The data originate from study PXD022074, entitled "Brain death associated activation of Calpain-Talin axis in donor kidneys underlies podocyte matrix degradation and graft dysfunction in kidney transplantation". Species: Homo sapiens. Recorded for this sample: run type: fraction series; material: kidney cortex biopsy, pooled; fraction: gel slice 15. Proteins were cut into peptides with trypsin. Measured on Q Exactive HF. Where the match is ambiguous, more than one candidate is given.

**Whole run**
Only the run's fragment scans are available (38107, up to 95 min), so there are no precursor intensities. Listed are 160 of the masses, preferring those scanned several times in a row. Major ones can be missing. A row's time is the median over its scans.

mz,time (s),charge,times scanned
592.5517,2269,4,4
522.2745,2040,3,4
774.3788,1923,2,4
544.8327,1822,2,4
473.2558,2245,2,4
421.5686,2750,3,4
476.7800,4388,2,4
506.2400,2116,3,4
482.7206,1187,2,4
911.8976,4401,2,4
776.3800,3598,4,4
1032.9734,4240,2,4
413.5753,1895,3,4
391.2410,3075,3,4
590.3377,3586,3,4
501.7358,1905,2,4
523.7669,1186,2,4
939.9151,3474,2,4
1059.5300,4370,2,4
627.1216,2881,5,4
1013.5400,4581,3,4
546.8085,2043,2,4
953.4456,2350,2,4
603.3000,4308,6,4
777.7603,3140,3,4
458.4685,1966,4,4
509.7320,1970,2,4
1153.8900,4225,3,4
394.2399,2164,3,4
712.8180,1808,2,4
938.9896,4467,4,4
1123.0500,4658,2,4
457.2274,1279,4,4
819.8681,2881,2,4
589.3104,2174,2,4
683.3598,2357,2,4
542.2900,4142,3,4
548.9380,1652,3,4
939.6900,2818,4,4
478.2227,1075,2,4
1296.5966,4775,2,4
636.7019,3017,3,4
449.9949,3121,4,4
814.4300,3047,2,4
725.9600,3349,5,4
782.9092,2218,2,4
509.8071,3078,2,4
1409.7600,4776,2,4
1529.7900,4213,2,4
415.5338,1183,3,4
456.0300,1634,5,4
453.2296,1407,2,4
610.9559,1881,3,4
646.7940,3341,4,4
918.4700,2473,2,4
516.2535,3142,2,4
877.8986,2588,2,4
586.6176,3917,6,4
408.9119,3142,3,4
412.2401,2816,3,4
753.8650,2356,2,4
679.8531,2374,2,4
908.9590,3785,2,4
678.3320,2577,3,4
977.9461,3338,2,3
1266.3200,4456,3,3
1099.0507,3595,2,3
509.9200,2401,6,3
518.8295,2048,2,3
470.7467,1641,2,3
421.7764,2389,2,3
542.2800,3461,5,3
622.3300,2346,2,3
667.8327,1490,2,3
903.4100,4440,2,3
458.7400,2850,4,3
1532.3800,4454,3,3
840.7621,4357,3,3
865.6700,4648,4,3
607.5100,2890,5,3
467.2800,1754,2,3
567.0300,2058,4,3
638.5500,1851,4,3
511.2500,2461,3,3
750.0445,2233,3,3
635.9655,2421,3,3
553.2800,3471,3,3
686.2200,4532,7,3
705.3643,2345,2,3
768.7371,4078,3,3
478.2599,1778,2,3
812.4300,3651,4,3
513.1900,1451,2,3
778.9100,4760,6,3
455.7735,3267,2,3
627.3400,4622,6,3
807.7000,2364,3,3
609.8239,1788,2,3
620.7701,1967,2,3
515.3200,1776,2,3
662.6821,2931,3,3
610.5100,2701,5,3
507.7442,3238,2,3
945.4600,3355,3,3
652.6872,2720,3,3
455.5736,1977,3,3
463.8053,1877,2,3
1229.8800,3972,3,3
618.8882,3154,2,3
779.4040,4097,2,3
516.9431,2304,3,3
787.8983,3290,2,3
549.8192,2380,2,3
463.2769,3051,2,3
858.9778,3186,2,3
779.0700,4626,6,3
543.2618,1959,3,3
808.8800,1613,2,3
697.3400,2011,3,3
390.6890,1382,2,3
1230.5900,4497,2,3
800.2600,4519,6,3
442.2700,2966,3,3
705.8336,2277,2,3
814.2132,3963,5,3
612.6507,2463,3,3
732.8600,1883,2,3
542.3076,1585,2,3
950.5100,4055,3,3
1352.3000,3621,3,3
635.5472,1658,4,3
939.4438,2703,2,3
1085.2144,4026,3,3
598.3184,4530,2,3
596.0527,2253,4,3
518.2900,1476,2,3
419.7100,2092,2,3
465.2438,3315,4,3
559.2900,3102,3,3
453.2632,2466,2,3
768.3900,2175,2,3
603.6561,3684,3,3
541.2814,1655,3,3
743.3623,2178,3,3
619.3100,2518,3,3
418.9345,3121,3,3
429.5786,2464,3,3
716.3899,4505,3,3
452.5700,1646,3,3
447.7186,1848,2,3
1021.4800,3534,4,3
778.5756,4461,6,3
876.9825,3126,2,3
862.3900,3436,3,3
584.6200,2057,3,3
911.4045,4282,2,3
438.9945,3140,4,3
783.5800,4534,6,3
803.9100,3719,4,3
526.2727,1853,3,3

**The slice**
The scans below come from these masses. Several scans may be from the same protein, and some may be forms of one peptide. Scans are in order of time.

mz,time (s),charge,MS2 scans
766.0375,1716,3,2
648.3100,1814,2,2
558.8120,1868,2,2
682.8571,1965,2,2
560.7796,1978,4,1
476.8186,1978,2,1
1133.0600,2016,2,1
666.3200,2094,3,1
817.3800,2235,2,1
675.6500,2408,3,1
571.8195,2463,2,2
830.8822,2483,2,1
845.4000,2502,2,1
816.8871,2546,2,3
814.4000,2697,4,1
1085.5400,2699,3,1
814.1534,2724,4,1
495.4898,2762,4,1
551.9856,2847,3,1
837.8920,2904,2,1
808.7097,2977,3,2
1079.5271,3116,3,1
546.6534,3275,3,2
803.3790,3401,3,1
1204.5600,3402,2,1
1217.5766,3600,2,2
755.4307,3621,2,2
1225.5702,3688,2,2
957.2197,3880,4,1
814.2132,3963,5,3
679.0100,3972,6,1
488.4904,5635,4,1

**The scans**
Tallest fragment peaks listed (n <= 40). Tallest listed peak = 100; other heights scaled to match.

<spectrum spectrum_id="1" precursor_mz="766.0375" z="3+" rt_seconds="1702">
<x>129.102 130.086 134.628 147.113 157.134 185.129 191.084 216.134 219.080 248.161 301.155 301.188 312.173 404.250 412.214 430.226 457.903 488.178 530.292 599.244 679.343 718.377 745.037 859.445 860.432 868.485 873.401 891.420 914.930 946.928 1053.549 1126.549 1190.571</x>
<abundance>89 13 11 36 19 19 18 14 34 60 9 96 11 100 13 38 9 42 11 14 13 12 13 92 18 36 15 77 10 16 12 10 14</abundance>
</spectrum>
Assignments:
147.113: y1
248.161: y2
404.250: y4
679.343: y6
891.420: y8
185.129: b2
859.445: b8
430.226: b8^2+
1190.571: b11
946.928: b17^2+
129.102: y1-H2O
130.086: y1-NH3
873.401: y8-H2O
157.134: a2
216.134: internal-SK
488.178: internal-PDGW[+31.9898]
Best candidate: IASGRPYNPSM[+15.9949]SKPDGW[+31.9898]GVTK, 40%
Source protein: Betaine--homocysteine S-methyltransferase 1 (BHMT, Q93088), if the peptide is right

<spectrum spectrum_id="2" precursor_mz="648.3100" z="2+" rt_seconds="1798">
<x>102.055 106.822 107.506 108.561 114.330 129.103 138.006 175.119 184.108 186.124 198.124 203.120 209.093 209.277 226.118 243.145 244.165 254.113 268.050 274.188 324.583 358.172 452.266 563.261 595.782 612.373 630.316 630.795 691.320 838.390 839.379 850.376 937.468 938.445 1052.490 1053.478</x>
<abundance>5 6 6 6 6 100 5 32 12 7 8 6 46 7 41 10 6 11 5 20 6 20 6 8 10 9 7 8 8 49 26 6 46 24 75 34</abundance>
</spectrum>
Assignments:
175.119: y1
274.188: y2
563.261: y4
691.320: y5
838.390: y6
1052.490: y8
243.145: b2
358.172: b3
226.118: b2-NH3
102.055: imm. E
Best candidate: NKDVFQC[+57.0215]EVR via the M+1 peak, 90%
Source protein: Glia-derived nexin (SERPINE2, P07093)

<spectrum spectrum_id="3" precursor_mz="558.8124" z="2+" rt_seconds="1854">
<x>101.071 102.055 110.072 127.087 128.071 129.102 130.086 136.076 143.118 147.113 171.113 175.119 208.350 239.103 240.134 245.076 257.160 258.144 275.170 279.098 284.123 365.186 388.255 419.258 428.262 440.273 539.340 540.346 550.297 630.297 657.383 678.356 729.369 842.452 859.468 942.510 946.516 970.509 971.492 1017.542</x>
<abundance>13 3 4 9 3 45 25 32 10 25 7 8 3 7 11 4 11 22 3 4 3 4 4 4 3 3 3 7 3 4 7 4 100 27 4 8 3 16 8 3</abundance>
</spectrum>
Assignments:
147.113: y1
275.170: y2
388.255: y3
946.516: y7
1017.542: y8
171.113: b2
428.262: b4
729.369: b6
365.186: b6^2+
842.452: b7
970.509: b8
129.102: y1-H2O
130.086: y1-NH3
257.160: y2-H2O
258.144: y2-NH3
143.118: a2
942.510: a8
550.297: parent-NH3^2+
101.071: imm. Q
Best candidate: VATRWDIQK, 99%
Source protein: Betaine--homocysteine S-methyltransferase 1 (BHMT, Q93088) (or a close relative)

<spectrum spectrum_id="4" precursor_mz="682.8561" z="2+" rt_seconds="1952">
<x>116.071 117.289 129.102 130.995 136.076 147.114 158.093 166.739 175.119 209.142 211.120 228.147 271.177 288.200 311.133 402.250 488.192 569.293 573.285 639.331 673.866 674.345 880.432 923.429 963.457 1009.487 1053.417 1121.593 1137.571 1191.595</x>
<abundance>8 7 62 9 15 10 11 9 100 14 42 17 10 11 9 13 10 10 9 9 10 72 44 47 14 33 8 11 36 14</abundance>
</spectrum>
Assignments:
175.119: y1
288.200: y2
402.250: y3
880.432: y6
1009.487: y7
1137.571: y8
569.293: y8^2+
228.147: b2
963.457: b7
158.093: y1-NH3
271.177: y2-NH3
211.120: b2-NH3
674.345: parent-NH3^2+
136.076: imm. Y
Best candidate: ARKEYWENLR, 99%
Source protein: Betaine--homocysteine S-methyltransferase 1 (BHMT, Q93088)

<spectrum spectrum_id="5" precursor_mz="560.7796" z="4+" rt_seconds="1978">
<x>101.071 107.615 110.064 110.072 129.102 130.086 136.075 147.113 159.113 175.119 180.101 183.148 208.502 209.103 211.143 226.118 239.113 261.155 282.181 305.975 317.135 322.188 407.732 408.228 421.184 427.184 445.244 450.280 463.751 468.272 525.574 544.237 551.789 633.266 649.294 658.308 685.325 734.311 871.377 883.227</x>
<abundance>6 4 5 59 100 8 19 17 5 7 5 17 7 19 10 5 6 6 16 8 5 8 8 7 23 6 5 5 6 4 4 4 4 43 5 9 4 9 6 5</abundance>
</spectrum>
Assignments:
147.113: y1
261.155: y2
421.184: y3
633.266: y5
317.135: y5^2+
734.311: y6
871.377: y7
658.308: y11^2+
450.280: b4
129.102: y1-H2O
130.086: y1-NH3
427.184: y7-H2O^2+
544.237: y9-H2O^2+
649.294: y11-H2O^2+
183.148: internal-PL-CO
209.103: internal-AH
211.143: internal-PL
226.118: internal-QP
239.113: internal-HT
282.181: internal-PLA
322.188: internal-AHL
445.244: internal-PLAY
101.071: imm. Q
110.072: imm. H
136.075: imm. Y
Best candidate: LKAHLM[+15.9949]SQPLAYHTPDC[+57.0215]NK, 90%
Source protein: Betaine--homocysteine S-methyltransferase 1 (BHMT, Q93088)

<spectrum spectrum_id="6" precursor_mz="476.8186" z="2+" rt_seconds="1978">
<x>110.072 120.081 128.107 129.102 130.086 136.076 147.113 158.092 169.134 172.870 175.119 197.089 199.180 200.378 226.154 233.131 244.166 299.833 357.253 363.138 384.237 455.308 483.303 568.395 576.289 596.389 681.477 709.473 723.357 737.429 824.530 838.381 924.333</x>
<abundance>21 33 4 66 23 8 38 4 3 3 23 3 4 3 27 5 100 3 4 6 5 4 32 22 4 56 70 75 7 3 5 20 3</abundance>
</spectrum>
Assignments:
147.113: y1
244.166: y2
357.253: y3
384.237: b3
483.303: b4
596.389: b5
709.473: b6
129.102: y1-H2O
130.086: y1-NH3
226.154: y2-H2O
455.308: a4
568.395: a5
681.477: a6
Best candidate: RVQVILPK, 99%
Source protein: Glia-derived nexin (SERPINE2, P07093)

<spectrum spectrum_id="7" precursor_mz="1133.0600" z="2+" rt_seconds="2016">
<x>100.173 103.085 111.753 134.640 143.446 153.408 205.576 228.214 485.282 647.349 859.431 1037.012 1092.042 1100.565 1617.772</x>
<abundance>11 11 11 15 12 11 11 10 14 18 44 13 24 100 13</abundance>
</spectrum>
Assignments:
647.349: y6
485.282: b5
859.431: b8
1617.772: b15
1100.565: parent-CH4SO^2+
Best candidate: IASGRPYNPSM[+15.9949]SKPDGWGVTK via the M+1 peak, 60%
Source protein: Betaine--homocysteine S-methyltransferase 1 (BHMT, Q93088), if the peptide is right

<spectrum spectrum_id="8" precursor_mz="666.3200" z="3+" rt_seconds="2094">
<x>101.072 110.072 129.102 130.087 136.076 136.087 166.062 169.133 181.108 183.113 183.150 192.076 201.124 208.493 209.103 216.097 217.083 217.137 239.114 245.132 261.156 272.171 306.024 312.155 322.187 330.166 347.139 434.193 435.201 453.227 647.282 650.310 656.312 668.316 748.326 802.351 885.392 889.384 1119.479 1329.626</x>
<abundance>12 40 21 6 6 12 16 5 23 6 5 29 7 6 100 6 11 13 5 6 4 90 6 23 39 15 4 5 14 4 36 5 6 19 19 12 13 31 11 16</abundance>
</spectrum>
Assignments:
261.156: y2
435.201: y3
647.282: y5
748.326: y6
885.392: y7
1119.479: y9
1329.626: y11
209.103: b2
322.187: b3
453.227: b4
668.316: b6
129.102: y1-H2O
130.087: y1-NH3
434.193: y7-H2O^2+
656.312: y11-H2O^2+
650.310: b6-H2O
181.108: a2
216.097: internal-SQ
217.137: internal-LM-CO
239.114: internal-HT
245.132: internal-LM
347.139: internal-MSQ
101.072: imm. Q
110.072: imm. H
136.076: imm. Y
Best candidate: AHLMSQPLAYHTPDC[+71.0371]NK, 90%
Source protein: Betaine--homocysteine S-methyltransferase 1 (BHMT, Q93088)

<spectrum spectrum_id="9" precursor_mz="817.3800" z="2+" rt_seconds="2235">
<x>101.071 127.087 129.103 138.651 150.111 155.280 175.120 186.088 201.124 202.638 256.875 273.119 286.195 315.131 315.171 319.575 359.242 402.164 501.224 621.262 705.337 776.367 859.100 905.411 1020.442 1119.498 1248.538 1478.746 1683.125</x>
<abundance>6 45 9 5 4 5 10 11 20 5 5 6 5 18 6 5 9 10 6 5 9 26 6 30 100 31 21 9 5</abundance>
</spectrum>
Assignments:
175.120: y1
359.242: y3
705.337: y6
776.367: y7
905.411: y8
1020.442: y9
1119.498: y10
1248.538: y11
201.124: b2
186.088: internal-GQ
273.119: internal-SGQ
315.131: internal-GQE
402.164: internal-SGQE
101.071: imm. Q
Best candidate: ISGQEVN[+0.9840]EAAC[+57.0215]DIAR, 99%
Source protein: Betaine--homocysteine S-methyltransferase 1 (BHMT, Q93088)

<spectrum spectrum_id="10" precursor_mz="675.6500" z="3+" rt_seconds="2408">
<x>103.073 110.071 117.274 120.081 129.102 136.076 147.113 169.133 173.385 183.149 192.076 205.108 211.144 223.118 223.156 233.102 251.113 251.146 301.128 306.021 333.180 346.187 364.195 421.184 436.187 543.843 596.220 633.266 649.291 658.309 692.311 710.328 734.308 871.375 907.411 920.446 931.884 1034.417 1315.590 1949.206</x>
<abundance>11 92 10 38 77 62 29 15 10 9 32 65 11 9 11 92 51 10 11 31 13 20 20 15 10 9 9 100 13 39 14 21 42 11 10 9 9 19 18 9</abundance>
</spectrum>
Compared with scan 5, this peptide measures about 215.16 Da lighter. The peaks in common include that scan's y1, y3, y5, y6, y7 and y11^2+.
Assignments:
147.113: y1
421.184: y3
633.266: y5
734.308: y6
871.375: y7
436.187: y7^2+
1034.417: y8
1315.590: y11
658.309: y11^2+
251.113: b2
364.195: b3
710.328: b6
129.102: y1-H2O
649.291: y11-H2O^2+
233.102: b2-H2O
346.187: b3-H2O
692.311: b6-H2O
223.118: a2
183.149: internal-PL-CO
211.144: internal-PL
301.128: internal-YH
110.071: imm. H
136.076: imm. Y
Best candidate: [+42.0106]-AHLMSQPLAYHTPDC[+57.0215]NK, 80%
Source protein: Betaine--homocysteine S-methyltransferase 1 (BHMT, Q93088), if the peptide is right

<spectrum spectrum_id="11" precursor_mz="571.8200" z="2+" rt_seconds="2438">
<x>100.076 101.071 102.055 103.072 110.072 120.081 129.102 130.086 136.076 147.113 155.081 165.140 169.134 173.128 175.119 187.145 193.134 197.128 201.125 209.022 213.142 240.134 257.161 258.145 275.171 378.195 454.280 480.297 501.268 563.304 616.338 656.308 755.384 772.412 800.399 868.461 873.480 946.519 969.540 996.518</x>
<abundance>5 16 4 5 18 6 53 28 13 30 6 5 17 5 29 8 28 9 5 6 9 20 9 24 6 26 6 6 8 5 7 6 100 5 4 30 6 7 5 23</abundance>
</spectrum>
Relative to scan 3, the neutral mass is about 26.02 Da heavier. Shared peaks include scan 3's y1, y2 and y7. Shifted by that mass, divided by the ion's charge: scan 3's b2 to 197.128, b4 to 454.280, b6 to 755.384, b6^2+ to 378.195, b7 to 868.461.
Assignments:
147.113: y1
275.171: y2
946.519: y7
197.128: b2
454.280: b4
755.384: b6
378.195: b6^2+
868.461: b7
996.518: b8
129.102: y1-H2O
130.086: y1-NH3
257.161: y2-H2O
258.145: y2-NH3
169.134: a2
563.304: parent-NH3^2+
101.071: imm. Q
Best candidate: [+26.0157]-VATRWDIQK, 80%
Source protein: Betaine--homocysteine S-methyltransferase 1 (BHMT, Q93088) (or a close relative), if the peptide is right

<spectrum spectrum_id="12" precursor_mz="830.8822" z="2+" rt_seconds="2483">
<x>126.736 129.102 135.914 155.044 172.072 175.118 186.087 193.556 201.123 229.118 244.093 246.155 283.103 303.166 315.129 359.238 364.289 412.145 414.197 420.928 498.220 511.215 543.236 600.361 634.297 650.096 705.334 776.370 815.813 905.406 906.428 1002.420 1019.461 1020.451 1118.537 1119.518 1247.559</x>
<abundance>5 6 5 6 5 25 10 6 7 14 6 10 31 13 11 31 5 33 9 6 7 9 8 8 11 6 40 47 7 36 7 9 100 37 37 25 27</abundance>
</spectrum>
Compared with scan 9, this peptide measures about 27.00 Da heavier. Recurring here: scan 9's y1, y3, y6, y7 and y8.
Assignments:
175.118: y1
246.155: y2
359.238: y3
634.297: y5
705.334: y6
776.370: y7
905.406: y8
1019.461: y9
1118.537: y10
1247.559: y11
229.118: b2
414.197: b4
543.236: b5
1002.420: y9-NH3
201.123: a2
186.087: internal-GQ
244.093: internal-NE
315.129: internal-GQE
Best candidate: [+27.9949]-ISGQEVNEAAC[+57.0215]DIAR, 60% or IS[+27.9949]GQEVNEAAC[+57.0215]DIAR, 25%
Localization is not certain.
Source protein: Betaine--homocysteine S-methyltransferase 1 (BHMT, Q93088)

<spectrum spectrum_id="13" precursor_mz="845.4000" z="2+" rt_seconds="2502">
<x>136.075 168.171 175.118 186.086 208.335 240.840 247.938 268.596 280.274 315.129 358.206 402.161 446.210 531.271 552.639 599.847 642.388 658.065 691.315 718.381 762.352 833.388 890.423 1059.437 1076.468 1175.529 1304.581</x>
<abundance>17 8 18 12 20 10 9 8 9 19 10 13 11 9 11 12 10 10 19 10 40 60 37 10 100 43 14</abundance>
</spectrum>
Against scan 9, the neutral mass is about 56.04 Da heavier. Shared peaks include scan 9's y1. Shifted by that mass: that scan's y9 to 1076.468, y10 to 1175.529, y11 to 1304.581.
Assignments:
175.118: y1
691.315: y5
762.352: y6
833.388: y7
1076.468: y9
1175.529: y10
1304.581: y11
1059.437: y9-NH3
186.086: internal-GQ
315.129: internal-GQE
402.161: internal-SGQE
Best candidate: ISGQEVNEAAC[+57.0215]D[+57.0215]IAR, 70%
Source protein: Betaine--homocysteine S-methyltransferase 1 (BHMT, Q93088), if the peptide is right

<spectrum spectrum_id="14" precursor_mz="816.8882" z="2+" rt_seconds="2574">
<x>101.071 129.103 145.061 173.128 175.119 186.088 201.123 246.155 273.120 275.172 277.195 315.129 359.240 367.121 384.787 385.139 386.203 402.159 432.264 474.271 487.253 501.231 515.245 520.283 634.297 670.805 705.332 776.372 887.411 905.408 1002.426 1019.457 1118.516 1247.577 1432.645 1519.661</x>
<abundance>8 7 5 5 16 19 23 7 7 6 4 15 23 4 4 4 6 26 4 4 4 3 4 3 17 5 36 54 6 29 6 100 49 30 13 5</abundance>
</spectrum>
Compared with scan 9, this peptide measures about 0.98 Da lighter. The peaks in common include scan 9's b2, y1, y3, y6, y7 and y8. Shifted by that mass: scan 9's y9 to 1019.457, y10 to 1118.516, y11 to 1247.577.
Assignments:
175.119: y1
246.155: y2
359.240: y3
474.271: y4
634.297: y5
705.332: y6
776.372: y7
905.408: y8
1019.457: y9
1118.516: y10
1247.577: y11
1432.645: y13
201.123: b2
386.203: b4
515.245: b5
887.411: y8-H2O
1002.426: y9-NH3
501.231: y9-H2O^2+
173.128: a2
487.253: a5
145.061: internal-SG
186.088: internal-GQ
273.120: internal-SGQ
315.129: internal-GQE
402.159: internal-SGQE
101.071: imm. Q
Best candidate: ISGQEVNEAAC[+57.0215]DIAR, 99%
Source protein: Betaine--homocysteine S-methyltransferase 1 (BHMT, Q93088)

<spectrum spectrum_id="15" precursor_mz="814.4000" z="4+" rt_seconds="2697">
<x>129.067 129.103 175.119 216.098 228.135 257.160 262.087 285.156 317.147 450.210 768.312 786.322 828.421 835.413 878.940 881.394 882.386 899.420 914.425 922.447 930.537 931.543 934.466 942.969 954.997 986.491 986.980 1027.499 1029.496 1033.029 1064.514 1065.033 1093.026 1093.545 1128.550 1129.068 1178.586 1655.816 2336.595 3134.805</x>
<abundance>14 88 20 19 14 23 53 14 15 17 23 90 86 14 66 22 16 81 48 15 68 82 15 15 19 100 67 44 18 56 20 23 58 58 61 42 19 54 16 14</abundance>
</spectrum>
Assignments:
1655.816: y14
828.421: y14^2+
878.940: y15^2+
986.980: y17^2+
1065.033: y19^2+
1093.545: y20^2+
1129.068: y21^2+
1178.586: y22^2+
228.135: b2
786.322: b8
899.420: b9
129.103: y1-H2O
930.537: y8-H2O
934.466: y16-H2O^2+
1027.499: y18-H2O^2+
768.312: b8-H2O
881.394: b9-H2O
882.386: b9-NH3
129.067: internal-AG
285.156: internal-VAGG
Best candidate: QVADEGDALVAGGVSQ[+0.9840]TPSYLSC[+57.0215]KSETEVKK, 50%
Source protein: Betaine--homocysteine S-methyltransferase 1 (BHMT, Q93088), if the peptide is right

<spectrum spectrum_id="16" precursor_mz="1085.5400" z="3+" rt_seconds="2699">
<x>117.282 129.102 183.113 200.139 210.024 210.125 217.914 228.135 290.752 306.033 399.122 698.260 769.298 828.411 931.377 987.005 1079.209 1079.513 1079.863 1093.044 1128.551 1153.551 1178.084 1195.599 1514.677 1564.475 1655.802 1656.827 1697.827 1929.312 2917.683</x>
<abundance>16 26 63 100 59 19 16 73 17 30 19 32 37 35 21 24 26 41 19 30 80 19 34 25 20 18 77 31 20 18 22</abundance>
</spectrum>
Assignments:
1195.599: y10
1655.802: y14
828.411: y14^2+
1093.044: y20^2+
1128.551: y21^2+
1178.084: y22^2+
228.135: b2
129.102: y1-H2O
210.125: b2-H2O
698.260: b7-NH3
769.298: b8-NH3
200.139: a2
1079.209: parent-H2O^3+
1079.513: parent-NH3^3+
Best candidate: QVADEGDALVAGGVSQTPSYLSC[+57.0215]KSETEVKK via the M+1 peak, 60%
Source protein: Betaine--homocysteine S-methyltransferase 1 (BHMT, Q93088), if the peptide is right

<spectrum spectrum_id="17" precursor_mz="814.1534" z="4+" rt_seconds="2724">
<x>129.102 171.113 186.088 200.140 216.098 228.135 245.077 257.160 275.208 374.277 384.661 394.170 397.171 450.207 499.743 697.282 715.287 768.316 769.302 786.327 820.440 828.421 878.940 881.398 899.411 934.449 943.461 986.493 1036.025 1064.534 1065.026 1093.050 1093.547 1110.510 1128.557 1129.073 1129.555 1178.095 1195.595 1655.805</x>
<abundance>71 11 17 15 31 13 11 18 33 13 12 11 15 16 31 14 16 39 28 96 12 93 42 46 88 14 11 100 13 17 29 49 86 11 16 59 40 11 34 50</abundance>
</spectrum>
Assignments:
275.208: y2
374.277: y3
820.440: y7
1195.595: y10
828.421: y14^2+
878.940: y15^2+
986.493: y17^2+
1036.025: y18^2+
1064.534: y19^2+
1093.050: y20^2+
1128.557: y21^2+
1178.095: y22^2+
228.135: b2
715.287: b7
786.327: b8
899.411: b9
129.102: y1-H2O
934.449: y16-NH3^2+
397.171: b4-NH3
697.282: b7-H2O
768.316: b8-H2O
769.302: b8-NH3
881.398: b9-H2O
200.140: a2
171.113: internal-VA
186.088: internal-AGG
216.098: internal-SQ
245.077: internal-DE
1093.547: y20^2+ 13C
Best candidate: QVADEGDALVAGGVSQTPSYLSC[+57.0215]KSETEVKK, 99%
Source protein: Betaine--homocysteine S-methyltransferase 1 (BHMT, Q93088)

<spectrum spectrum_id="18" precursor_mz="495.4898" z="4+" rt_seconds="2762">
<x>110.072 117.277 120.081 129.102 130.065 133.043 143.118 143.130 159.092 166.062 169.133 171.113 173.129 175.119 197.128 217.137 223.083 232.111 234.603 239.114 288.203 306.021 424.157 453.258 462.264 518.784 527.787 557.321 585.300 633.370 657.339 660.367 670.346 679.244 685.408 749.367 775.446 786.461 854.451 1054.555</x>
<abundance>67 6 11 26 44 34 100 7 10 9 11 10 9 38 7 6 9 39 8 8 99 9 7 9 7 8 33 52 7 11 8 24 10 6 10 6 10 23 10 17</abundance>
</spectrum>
Assignments:
175.119: y1
557.321: y4
685.408: y5
786.461: y6
462.264: y7^2+
1054.555: y8
527.787: y8^2+
585.300: y9^2+
670.346: y11^2+
166.062: b1
223.083: b2
453.258: y7-H2O^2+
518.784: y8-H2O^2+
110.072: imm. H
159.092: imm. W
Best candidate: [+27.9949]-HGSWGSGLDMHTKPWVR, 75%
Source protein: Betaine--homocysteine S-methyltransferase 1 (BHMT, Q93088), if the peptide is right

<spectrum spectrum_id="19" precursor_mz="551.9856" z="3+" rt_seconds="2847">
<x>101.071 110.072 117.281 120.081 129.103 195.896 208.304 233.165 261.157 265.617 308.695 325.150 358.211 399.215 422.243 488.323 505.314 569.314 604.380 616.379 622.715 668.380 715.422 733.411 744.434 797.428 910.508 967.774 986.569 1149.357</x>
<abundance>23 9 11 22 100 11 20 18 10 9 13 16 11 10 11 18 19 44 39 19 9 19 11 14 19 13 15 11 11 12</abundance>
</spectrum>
Assignments:
422.243: y3
569.314: y4
668.380: y5
797.428: y6
399.215: y6^2+
910.508: y7
488.323: b4
616.379: b5
308.695: b5^2+
986.569: b8
129.103: y1-H2O
505.314: y4-CH4SO
604.380: y5-CH4SO
358.211: b3-NH3
101.071: imm. Q
120.081: imm. F
Best candidate: KVFLQQLEVFM[+15.9949]KK, 99%
Source protein: Betaine--homocysteine S-methyltransferase 1 (BHMT, Q93088)

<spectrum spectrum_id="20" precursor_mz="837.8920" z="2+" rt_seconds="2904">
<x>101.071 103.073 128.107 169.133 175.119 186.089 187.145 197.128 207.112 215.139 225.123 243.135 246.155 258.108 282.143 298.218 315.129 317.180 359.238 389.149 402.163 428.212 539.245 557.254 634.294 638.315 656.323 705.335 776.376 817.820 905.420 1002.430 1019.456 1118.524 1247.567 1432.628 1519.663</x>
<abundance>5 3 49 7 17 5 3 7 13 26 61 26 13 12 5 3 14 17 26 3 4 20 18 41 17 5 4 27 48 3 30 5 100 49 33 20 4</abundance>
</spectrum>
Compared with scan 14, the neutral mass is about 42.01 Da heavier. The peaks in common include scan 14's y5, y6, y7, y8, y9, y10, y11 and y13. Moved by the same mass: that scan's b2 to 243.135, b4 to 428.212, b5 to 557.254.
Assignments:
175.119: y1
246.155: y2
359.238: y3
634.294: y5
705.335: y6
776.376: y7
905.420: y8
1019.456: y9
1118.524: y10
1247.567: y11
1432.628: y13
1519.663: y14
243.135: b2
428.212: b4
557.254: b5
656.323: b6
1002.430: y9-NH3
225.123: b2-H2O
282.143: b3-H2O
539.245: b5-H2O
638.315: b6-H2O
128.107: a1
215.139: a2
186.089: internal-GQ
258.108: internal-QE
315.129: internal-GQE
389.149: internal-C[+57.0215]DI
402.163: internal-SGQE
101.071: imm. Q
Best candidate: [+42.0106]-ISGQEVNEAAC[+57.0215]DIAR, 85%
Source protein: Betaine--homocysteine S-methyltransferase 1 (BHMT, Q93088)

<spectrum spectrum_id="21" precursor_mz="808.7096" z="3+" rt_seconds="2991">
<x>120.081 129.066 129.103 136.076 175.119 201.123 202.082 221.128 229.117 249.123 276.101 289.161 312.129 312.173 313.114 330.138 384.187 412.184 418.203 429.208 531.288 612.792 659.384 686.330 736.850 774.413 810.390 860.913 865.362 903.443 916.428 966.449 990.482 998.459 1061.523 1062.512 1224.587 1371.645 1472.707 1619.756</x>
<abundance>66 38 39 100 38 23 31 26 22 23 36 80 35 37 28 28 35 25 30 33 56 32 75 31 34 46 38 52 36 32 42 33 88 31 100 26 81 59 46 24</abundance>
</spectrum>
Assignments:
175.119: y1
289.161: y2
418.203: y3
531.288: y4
659.384: y5
774.413: y6
903.443: y7
990.482: y8
1061.523: y9
1224.587: y10
612.792: y10^2+
1371.645: y11
686.330: y11^2+
1472.707: y12
736.850: y12^2+
1619.756: y13
810.390: y13^2+
860.913: y14^2+
998.459: y16^2+
129.066: b2
330.138: b4
429.208: b5
916.428: y15-NH3^2+
312.129: b4-H2O
313.114: b4-NH3
412.184: b5-NH3
202.082: internal-SN
221.128: internal-TF-CO
249.123: internal-TF
276.101: internal-M[+15.9949]Q
120.081: imm. F
136.076: imm. Y
Best candidate: AGSNVM[+15.9949]QTFTFYASEDKLENR, 99%
Source protein: Betaine--homocysteine S-methyltransferase 1 (BHMT, Q93088)

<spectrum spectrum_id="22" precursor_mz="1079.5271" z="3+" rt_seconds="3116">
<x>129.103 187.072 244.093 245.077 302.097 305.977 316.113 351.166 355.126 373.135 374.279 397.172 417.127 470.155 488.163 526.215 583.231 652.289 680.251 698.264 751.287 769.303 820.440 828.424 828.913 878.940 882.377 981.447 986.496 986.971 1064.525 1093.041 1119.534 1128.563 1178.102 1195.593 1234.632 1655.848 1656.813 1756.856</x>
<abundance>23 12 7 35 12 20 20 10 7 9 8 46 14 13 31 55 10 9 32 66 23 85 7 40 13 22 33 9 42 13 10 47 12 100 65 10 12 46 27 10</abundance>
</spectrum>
Compared with scan 17, this peptide measures about 17.03 Da lighter. Recurring here: scan 17's y10, y14^2+, y15^2+, y17^2+, y19^2+, y20^2+, y21^2+ and y22^2+. Moved by the same mass: that scan's b7 to 698.264, b8 to 769.303, b9 to 882.377.
Assignments:
374.279: y3
820.440: y7
1195.593: y10
1655.848: y14
828.424: y14^2+
1756.856: y15
878.940: y15^2+
986.496: y17^2+
1064.525: y19^2+
1093.041: y20^2+
1128.563: y21^2+
1178.102: y22^2+
1234.632: y23^2+
397.172: b4
526.215: b5
583.231: b6
698.264: b7
769.303: b8
882.377: b9
981.447: b10
129.103: y1-H2O
680.251: b7-H2O
751.287: b8-H2O
187.072: internal-AD
244.093: internal-GDA
245.077: internal-DE
302.097: internal-DEG
316.113: internal-ADE
373.135: internal-ADEG
417.127: internal-DEGD
Best candidate: [-17.0265]-QVADEGDALVAGGVSQTPSYLSC[+57.0215]KSETEVKK, 99%
Source protein: Betaine--homocysteine S-methyltransferase 1 (BHMT, Q93088)

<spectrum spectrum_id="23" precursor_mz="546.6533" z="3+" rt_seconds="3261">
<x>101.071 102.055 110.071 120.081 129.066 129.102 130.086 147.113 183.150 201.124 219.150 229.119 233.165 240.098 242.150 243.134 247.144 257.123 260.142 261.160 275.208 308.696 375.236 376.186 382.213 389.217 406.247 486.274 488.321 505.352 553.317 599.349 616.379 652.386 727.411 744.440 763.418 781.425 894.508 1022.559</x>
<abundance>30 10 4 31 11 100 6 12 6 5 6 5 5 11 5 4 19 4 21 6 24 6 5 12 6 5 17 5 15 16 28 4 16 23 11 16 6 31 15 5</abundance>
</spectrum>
Against scan 19, the neutral mass is about 16.00 Da lighter. The peaks in common include that scan's b4, b5 and b5^2+. Moved by the same mass: scan 19's y3 to 406.247, y4 to 553.317, y5 to 652.386, y6 to 781.425, y7 to 894.508.
Assignments:
147.113: y1
275.208: y2
406.247: y3
553.317: y4
652.386: y5
781.425: y6
894.508: y7
1022.559: y8
375.236: b3
488.321: b4
616.379: b5
308.696: b5^2+
744.440: b6
129.102: y1-H2O
130.086: y1-NH3
389.217: y3-NH3
763.418: y6-H2O
382.213: y6-H2O^2+
599.349: b5-NH3
727.411: b6-NH3
201.124: internal-EV-CO
219.150: internal-VF-CO
229.119: internal-EV
233.165: internal-FL-CO
242.150: internal-LQ
243.134: internal-LE
247.144: internal-VF
257.123: internal-QQ
260.142: internal-MK
261.160: internal-FL
376.186: internal-EVF
101.071: imm. Q
102.055: imm. E
120.081: imm. F
Best candidate: KVFLQQLEVFMKK, 99%
Source protein: Betaine--homocysteine S-methyltransferase 1 (BHMT, Q93088)

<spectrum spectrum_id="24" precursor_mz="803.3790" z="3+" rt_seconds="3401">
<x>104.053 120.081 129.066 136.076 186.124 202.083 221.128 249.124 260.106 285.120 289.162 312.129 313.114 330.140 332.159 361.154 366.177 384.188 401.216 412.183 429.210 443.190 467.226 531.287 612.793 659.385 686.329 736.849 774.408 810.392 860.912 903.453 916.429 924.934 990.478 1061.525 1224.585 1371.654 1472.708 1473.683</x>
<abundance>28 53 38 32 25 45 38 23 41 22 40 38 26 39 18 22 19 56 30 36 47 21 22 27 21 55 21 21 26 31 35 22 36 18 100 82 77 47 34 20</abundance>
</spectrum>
Against scan 21, this peptide measures about 15.99 Da lighter. The peaks in common include that scan's y10, y10^2+, y11, y11^2+, y12, y12^2+, y13^2+ and y14^2+.
Assignments:
289.162: y2
531.287: y4
659.385: y5
774.408: y6
903.453: y7
990.478: y8
1061.525: y9
1224.585: y10
612.793: y10^2+
1371.654: y11
686.329: y11^2+
1472.708: y12
736.849: y12^2+
810.392: y13^2+
860.912: y14^2+
924.934: y15^2+
129.066: b2
330.140: b4
429.210: b5
916.429: y15-NH3^2+
312.129: b4-H2O
313.114: b4-NH3
412.183: b5-NH3
401.216: a5
202.083: internal-SN
221.128: internal-TF-CO
249.124: internal-TF
260.106: internal-MQ
361.154: internal-MQT
104.053: imm. M
120.081: imm. F
136.076: imm. Y
Best candidate: AGSNVMQTFTFYASEDKLENR, 99%
Source protein: Betaine--homocysteine S-methyltransferase 1 (BHMT, Q93088)

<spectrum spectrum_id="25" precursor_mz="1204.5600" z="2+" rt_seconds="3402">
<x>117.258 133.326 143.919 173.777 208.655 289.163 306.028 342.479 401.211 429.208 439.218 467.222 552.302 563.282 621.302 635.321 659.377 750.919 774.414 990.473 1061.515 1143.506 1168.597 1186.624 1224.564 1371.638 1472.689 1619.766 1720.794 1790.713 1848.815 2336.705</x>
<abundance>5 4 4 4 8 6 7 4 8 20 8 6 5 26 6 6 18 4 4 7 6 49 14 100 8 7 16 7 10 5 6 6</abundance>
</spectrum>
Same neutral mass as scan 24, in a different charge state and at about the same time. The peaks in common include that scan's y2, y5, y6, y8, y9, y10, y11 and y12.
Assignments:
289.163: y2
659.377: y5
774.414: y6
990.473: y8
1061.515: y9
1224.564: y10
1371.638: y11
1472.689: y12
1619.766: y13
1720.794: y14
429.208: b5
401.211: a5
Best candidate: AGSNVMQTFTFYASEDKLENR, 99%
Source protein: Betaine--homocysteine S-methyltransferase 1 (BHMT, Q93088)

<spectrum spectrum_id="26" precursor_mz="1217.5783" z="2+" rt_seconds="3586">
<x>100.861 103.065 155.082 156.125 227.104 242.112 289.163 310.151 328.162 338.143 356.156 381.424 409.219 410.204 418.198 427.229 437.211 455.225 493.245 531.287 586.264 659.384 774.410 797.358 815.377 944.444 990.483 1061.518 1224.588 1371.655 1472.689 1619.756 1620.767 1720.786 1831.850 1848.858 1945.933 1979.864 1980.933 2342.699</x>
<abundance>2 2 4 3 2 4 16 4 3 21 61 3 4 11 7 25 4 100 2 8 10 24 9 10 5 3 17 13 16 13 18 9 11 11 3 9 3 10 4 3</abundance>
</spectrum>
Against scan 24, this peptide measures about 26.03 Da heavier. Shared peaks include that scan's y4, y5, y6, y8, y9, y10, y11 and y12. Moved by the same mass: that scan's b5 to 455.225.
Assignments:
289.163: y2
418.198: y3
531.287: y4
659.384: y5
774.410: y6
990.483: y8
1061.518: y9
1224.588: y10
1371.655: y11
1472.689: y12
1619.756: y13
1720.786: y14
1848.858: y15
155.082: b2
242.112: b3
356.156: b4
455.225: b5
586.264: b6
815.377: b8
1831.850: y15-NH3
338.143: b4-H2O
437.211: b5-H2O
797.358: b8-H2O
944.444: b9-H2O
328.162: a4
427.229: a5
1620.767: y13 13C
Best candidate: [+26.0157]-AGSNVMQTFTFYASEDKLENR, 90%
Source protein: Betaine--homocysteine S-methyltransferase 1 (BHMT, Q93088)

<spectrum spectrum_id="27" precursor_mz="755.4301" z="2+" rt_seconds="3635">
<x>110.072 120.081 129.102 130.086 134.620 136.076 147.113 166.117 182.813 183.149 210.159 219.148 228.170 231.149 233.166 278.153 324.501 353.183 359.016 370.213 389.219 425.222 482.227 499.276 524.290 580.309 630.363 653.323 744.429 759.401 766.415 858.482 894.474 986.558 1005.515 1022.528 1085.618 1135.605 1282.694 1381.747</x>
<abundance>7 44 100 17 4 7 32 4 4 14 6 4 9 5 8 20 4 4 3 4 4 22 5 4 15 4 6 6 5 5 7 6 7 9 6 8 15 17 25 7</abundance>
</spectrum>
Relative to scan 23, the neutral mass is about 128.09 Da lighter. Shared peaks include scan 23's b6 and y1. Shifted by that mass: scan 23's y3 to 278.153 (y2 here), y4 to 425.222 (y3 here), y5 to 524.290 (y4 here), y6 to 653.323 (y5 here), y7 to 766.415 (y6 here).
Assignments:
147.113: y1
278.153: y2
425.222: y3
524.290: y4
653.323: y5
766.415: y6
894.474: y7
1022.528: y8
1135.605: y9
1282.694: y10
1381.747: y11
228.170: b2
744.429: b6
986.558: b8
1085.618: b9
129.102: y1-H2O
130.086: y1-NH3
1005.515: y8-NH3
210.159: b2-H2O
389.219: internal-FLQ
120.081: imm. F
Best candidate: KVFLQQLEVFMK, 99%
Source protein: Betaine--homocysteine S-methyltransferase 1 (BHMT, Q93088)

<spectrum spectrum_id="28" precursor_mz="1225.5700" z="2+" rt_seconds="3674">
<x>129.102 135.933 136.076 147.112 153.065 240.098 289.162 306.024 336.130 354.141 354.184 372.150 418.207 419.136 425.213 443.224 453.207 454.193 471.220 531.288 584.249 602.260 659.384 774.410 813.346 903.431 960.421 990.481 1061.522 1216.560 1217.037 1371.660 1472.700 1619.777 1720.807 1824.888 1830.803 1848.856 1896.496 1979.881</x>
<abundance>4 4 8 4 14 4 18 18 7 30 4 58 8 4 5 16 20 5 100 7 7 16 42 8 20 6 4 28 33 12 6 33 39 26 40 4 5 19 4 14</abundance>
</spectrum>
Relative to scan 24, the neutral mass is about 42.01 Da heavier. The peaks in common include that scan's y2, y4, y5, y6, y8, y9, y11 and y12. Shifted by that mass: scan 24's b4 to 372.150, b5 to 471.220.
Assignments:
289.162: y2
418.207: y3
531.288: y4
659.384: y5
774.410: y6
990.481: y8
1061.522: y9
1371.660: y11
1472.700: y12
1619.777: y13
1720.807: y14
1848.856: y15
372.150: b4
471.220: b5
602.260: b6
960.421: b17^2+
153.065: b2-H2O
240.098: b3-H2O
354.141: b4-H2O
453.207: b5-H2O
454.193: b5-NH3
584.249: b6-H2O
813.346: b8-H2O
443.224: a5
1216.560: parent-H2O^2+
136.076: imm. Y
Best candidate: [+42.0106]-AGSNVMQTFTFYASEDKLENR, 85%
Source protein: Betaine--homocysteine S-methyltransferase 1 (BHMT, Q93088)

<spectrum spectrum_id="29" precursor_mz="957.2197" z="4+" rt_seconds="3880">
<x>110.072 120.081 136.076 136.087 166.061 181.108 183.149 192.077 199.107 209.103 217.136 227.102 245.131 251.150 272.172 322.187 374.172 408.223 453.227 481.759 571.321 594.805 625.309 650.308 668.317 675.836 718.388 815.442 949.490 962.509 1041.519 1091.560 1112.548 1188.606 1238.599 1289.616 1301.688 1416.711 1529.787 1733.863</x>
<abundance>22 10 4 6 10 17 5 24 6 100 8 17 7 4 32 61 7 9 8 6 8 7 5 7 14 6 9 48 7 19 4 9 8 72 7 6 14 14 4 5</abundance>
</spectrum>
Relative to scan 8, the neutral mass is about 1828.91 Da heavier. Recurring here: that scan's b2, b3, b4 and b6.
Assignments:
272.172: y2
571.321: y5
718.388: y6
815.442: y7
408.223: y7^2+
962.509: y8
481.759: y8^2+
1091.560: y9
1188.606: y10
594.805: y10^2+
1301.688: y11
1416.711: y12
1529.787: y13
1238.599: y21^2+
209.103: b2
322.187: b3
453.227: b4
668.317: b6
949.490: b9
1112.548: b10
625.309: b11^2+
675.836: b12^2+
650.308: b6-H2O
181.108: a2
199.107: internal-TP
217.136: internal-LM-CO
227.102: internal-PE
245.131: internal-LM
251.150: internal-HL
374.172: internal-PEF
110.072: imm. H
120.081: imm. F
136.076: imm. Y
Best candidate: AHLMSQPLAYHTPDC[+57.0215]NKQGFIDLPEFPFGLEPR, 99%
Source protein: Betaine--homocysteine S-methyltransferase 1 (BHMT, Q93088)

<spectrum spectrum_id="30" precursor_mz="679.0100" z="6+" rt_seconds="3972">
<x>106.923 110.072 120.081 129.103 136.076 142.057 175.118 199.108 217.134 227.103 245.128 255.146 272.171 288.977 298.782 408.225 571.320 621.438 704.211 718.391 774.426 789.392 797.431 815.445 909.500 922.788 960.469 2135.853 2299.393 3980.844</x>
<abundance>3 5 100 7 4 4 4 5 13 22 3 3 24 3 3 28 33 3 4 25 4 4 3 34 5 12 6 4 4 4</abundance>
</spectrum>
Assignments:
175.118: y1
272.171: y2
571.320: y5
718.391: y6
815.445: y7
408.225: y7^2+
909.500: b8
922.788: b24^3+
960.469: b25^3+
255.146: y2-NH3
797.431: y7-H2O
217.134: b4-NH3^2+
199.108: internal-TP
227.103: internal-PE
245.128: internal-FP
110.072: imm. H
120.081: imm. F
136.076: imm. Y
Best candidate: LKAHLMSQPLAYHTPDC[+57.0215]NKQGFIDLPEFPFGLEPR via the M+2 peak, 30% or LKAHLMSQPLAYHTPDC[+57.0215]N[+0.9840]KQGFIDLPEFPFGLEPR via the M+1 peak, 20% or LKAHLMSQPLAYHTPDC[+57.0215]NKQ[+0.9840]GFIDLPEFPFGLEPR via the M+1 peak, 5%
The extra dalton could be deamidation or an isotope peak.
Source protein: Betaine--homocysteine S-methyltransferase 1 (BHMT, Q93088), if the peptide is right

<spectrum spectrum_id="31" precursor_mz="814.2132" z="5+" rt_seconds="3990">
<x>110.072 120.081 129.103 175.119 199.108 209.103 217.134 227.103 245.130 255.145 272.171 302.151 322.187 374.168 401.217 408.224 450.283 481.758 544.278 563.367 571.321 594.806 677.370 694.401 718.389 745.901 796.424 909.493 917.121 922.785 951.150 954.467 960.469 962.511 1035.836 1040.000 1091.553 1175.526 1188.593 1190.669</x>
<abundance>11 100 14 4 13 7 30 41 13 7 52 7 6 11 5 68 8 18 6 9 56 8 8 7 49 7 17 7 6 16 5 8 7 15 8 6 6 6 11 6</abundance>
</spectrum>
Against scan 29, this peptide measures about 241.18 Da heavier. Recurring here: that scan's y2, y5, y6, y7^2+, y8, y8^2+, y9 and y10^2+. Shifted by that mass: scan 29's b2 to 450.283 (b4 here), b3 to 563.367 (b5 here), b4 to 694.401 (b6 here), b6 to 909.493 (b8 here), b9 to 1190.669 (b11 here).
Assignments:
175.119: y1
272.171: y2
401.217: y3
571.321: y5
718.389: y6
408.224: y7^2+
962.511: y8
481.758: y8^2+
1091.553: y9
594.806: y10^2+
450.283: b4
563.367: b5
694.401: b6
909.493: b8
1190.669: b11
677.370: b12^2+
745.901: b13^2+
796.424: b14^2+
922.785: b24^3+
255.145: y2-NH3
217.134: b4-NH3^2+
199.108: internal-TP
209.103: internal-AH
227.103: internal-PE
245.130: internal-LM
302.151: internal-PFG
322.187: internal-AHL
374.168: internal-PEF
544.278: internal-PFGLE
110.072: imm. H
120.081: imm. F
Best candidate: LKAHLMSQPLAYHTPDC[+57.0215]NKQGFIDLPEFPFGLEPR, 98%
Source protein: Betaine--homocysteine S-methyltransferase 1 (BHMT, Q93088)

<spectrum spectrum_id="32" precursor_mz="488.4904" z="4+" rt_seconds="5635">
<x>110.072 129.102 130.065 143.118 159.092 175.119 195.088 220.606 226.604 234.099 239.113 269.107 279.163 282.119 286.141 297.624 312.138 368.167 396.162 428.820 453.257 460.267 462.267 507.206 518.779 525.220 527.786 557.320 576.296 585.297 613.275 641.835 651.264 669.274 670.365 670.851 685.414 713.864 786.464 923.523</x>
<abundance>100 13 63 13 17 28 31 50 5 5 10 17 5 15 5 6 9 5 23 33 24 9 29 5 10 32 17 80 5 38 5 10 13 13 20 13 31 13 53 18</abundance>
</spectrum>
Assignments:
175.119: y1
460.267: y3
557.320: y4
279.163: y4^2+
685.414: y5
786.464: y6
923.523: y7
462.267: y7^2+
527.786: y8^2+
585.297: y9^2+
641.835: y10^2+
713.864: y12^2+
195.088: b2
282.119: b3
525.220: b5
669.274: b7
453.257: y7-H2O^2+
518.779: y8-H2O^2+
576.296: y9-H2O^2+
507.206: b5-H2O
297.624: b6-H2O^2+
651.264: b7-H2O
239.113: internal-HT
269.107: internal-MH
286.141: internal-GLD
110.072: imm. H
159.092: imm. W
Best candidate: HGSWGSGLDMHTKPWVR, 99%
Source protein: Betaine--homocysteine S-methyltransferase 1 (BHMT, Q93088)

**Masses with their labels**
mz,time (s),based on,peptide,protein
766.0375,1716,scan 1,IASGRPYNPSM[+15.9949]SKPDGW[+31.9898]GVTK (only a guess),"BHMT, if the peptide is right"
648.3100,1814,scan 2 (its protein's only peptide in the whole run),NKDVFQC[+57.0215]EVR via the M+1 peak,SERPINE2 (rests on one peptide)
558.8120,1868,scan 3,VATRWDIQK,BHMT (or a close relative)
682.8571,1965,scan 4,ARKEYWENLR,BHMT
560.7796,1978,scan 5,LKAHLM[+15.9949]SQPLAYHTPDC[+57.0215]NK,BHMT
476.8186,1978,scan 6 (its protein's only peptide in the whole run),RVQVILPK,SERPINE2 (rests on one peptide)
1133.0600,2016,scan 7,IASGRPYNPSM[+15.9949]SKPDGWGVTK via the M+1 peak (uncertain),"BHMT, if the peptide is right"
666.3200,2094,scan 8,AHLMSQPLAYHTPDC[+71.0371]NK,BHMT
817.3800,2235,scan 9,ISGQEVN[+0.9840]EAAC[+57.0215]DIAR,BHMT
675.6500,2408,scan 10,[+42.0106]-AHLMSQPLAYHTPDC[+57.0215]NK (uncertain),"BHMT, if the peptide is right"
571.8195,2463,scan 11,[+26.0157]-VATRWDIQK (uncertain),"BHMT (or a close relative), if the peptide is right"
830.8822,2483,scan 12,[+27.9949]-ISGQEVNEAAC[+57.0215]DIAR (site uncertain),BHMT
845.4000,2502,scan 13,ISGQEVNEAAC[+57.0215]D[+57.0215]IAR (uncertain),"BHMT, if the peptide is right"
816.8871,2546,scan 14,ISGQEVNEAAC[+57.0215]DIAR,BHMT
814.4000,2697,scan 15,QVADEGDALVAGGVSQ[+0.9840]TPSYLSC[+57.0215]KSETEVKK (uncertain),"BHMT, if the peptide is right"
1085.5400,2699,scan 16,QVADEGDALVAGGVSQTPSYLSC[+57.0215]KSETEVKK via the M+1 peak (uncertain),"BHMT, if the peptide is right"
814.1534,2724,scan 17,QVADEGDALVAGGVSQTPSYLSC[+57.0215]KSETEVKK,BHMT
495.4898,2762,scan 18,[+27.9949]-HGSWGSGLDMHTKPWVR (uncertain),"BHMT, if the peptide is right"
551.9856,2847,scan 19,KVFLQQLEVFM[+15.9949]KK,BHMT
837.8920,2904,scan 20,[+42.0106]-ISGQEVNEAAC[+57.0215]DIAR,BHMT
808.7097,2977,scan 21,AGSNVM[+15.9949]QTFTFYASEDKLENR,BHMT
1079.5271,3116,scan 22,[-17.0265]-QVADEGDALVAGGVSQTPSYLSC[+57.0215]KSETEVKK,BHMT
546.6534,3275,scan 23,KVFLQQLEVFMKK,BHMT
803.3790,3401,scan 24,AGSNVMQTFTFYASEDKLENR,BHMT
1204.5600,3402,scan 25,AGSNVMQTFTFYASEDKLENR,BHMT
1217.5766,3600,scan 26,[+26.0157]-AGSNVMQTFTFYASEDKLENR,BHMT
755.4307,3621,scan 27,KVFLQQLEVFMK,BHMT
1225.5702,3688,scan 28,[+42.0106]-AGSNVMQTFTFYASEDKLENR,BHMT
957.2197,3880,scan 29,AHLMSQPLAYHTPDC[+57.0215]NKQGFIDLPEFPFGLEPR,BHMT
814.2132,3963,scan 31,LKAHLMSQPLAYHTPDC[+57.0215]NKQGFIDLPEFPFGLEPR,BHMT
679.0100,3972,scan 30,LKAHLMSQPLAYHTPDC[+57.0215]NKQGFIDLPEFPFGLEPR via the M+2 peak (only a guess),"BHMT, if the peptide is right"
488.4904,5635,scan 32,HGSWGSGLDMHTKPWVR,BHMT

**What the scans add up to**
- Scans 2 and 6: 2 peptides of Glia-derived nexin (SERPINE2, P07093). These scans cover residues 130-139 and 288-295 of its 398 residues.
- Scans 3, 4, 5, 8, 9, 12, 14, 17, 19, 20, 21, 22, 23, 24, 25, 26, 27, 28, 29, 31 and 32: 12 peptides of Betaine--homocysteine S-methyltransferase 1 (BHMT, Q93088). These scans cover residues 66-86, 94-151, 240-283, 328-344 and 347-356 of its 406 residues. 1 of the peptides could also come from a close relative. Scans 1, 7, 10, 11, 13, 15, 16, 18 and 30 may belong here too.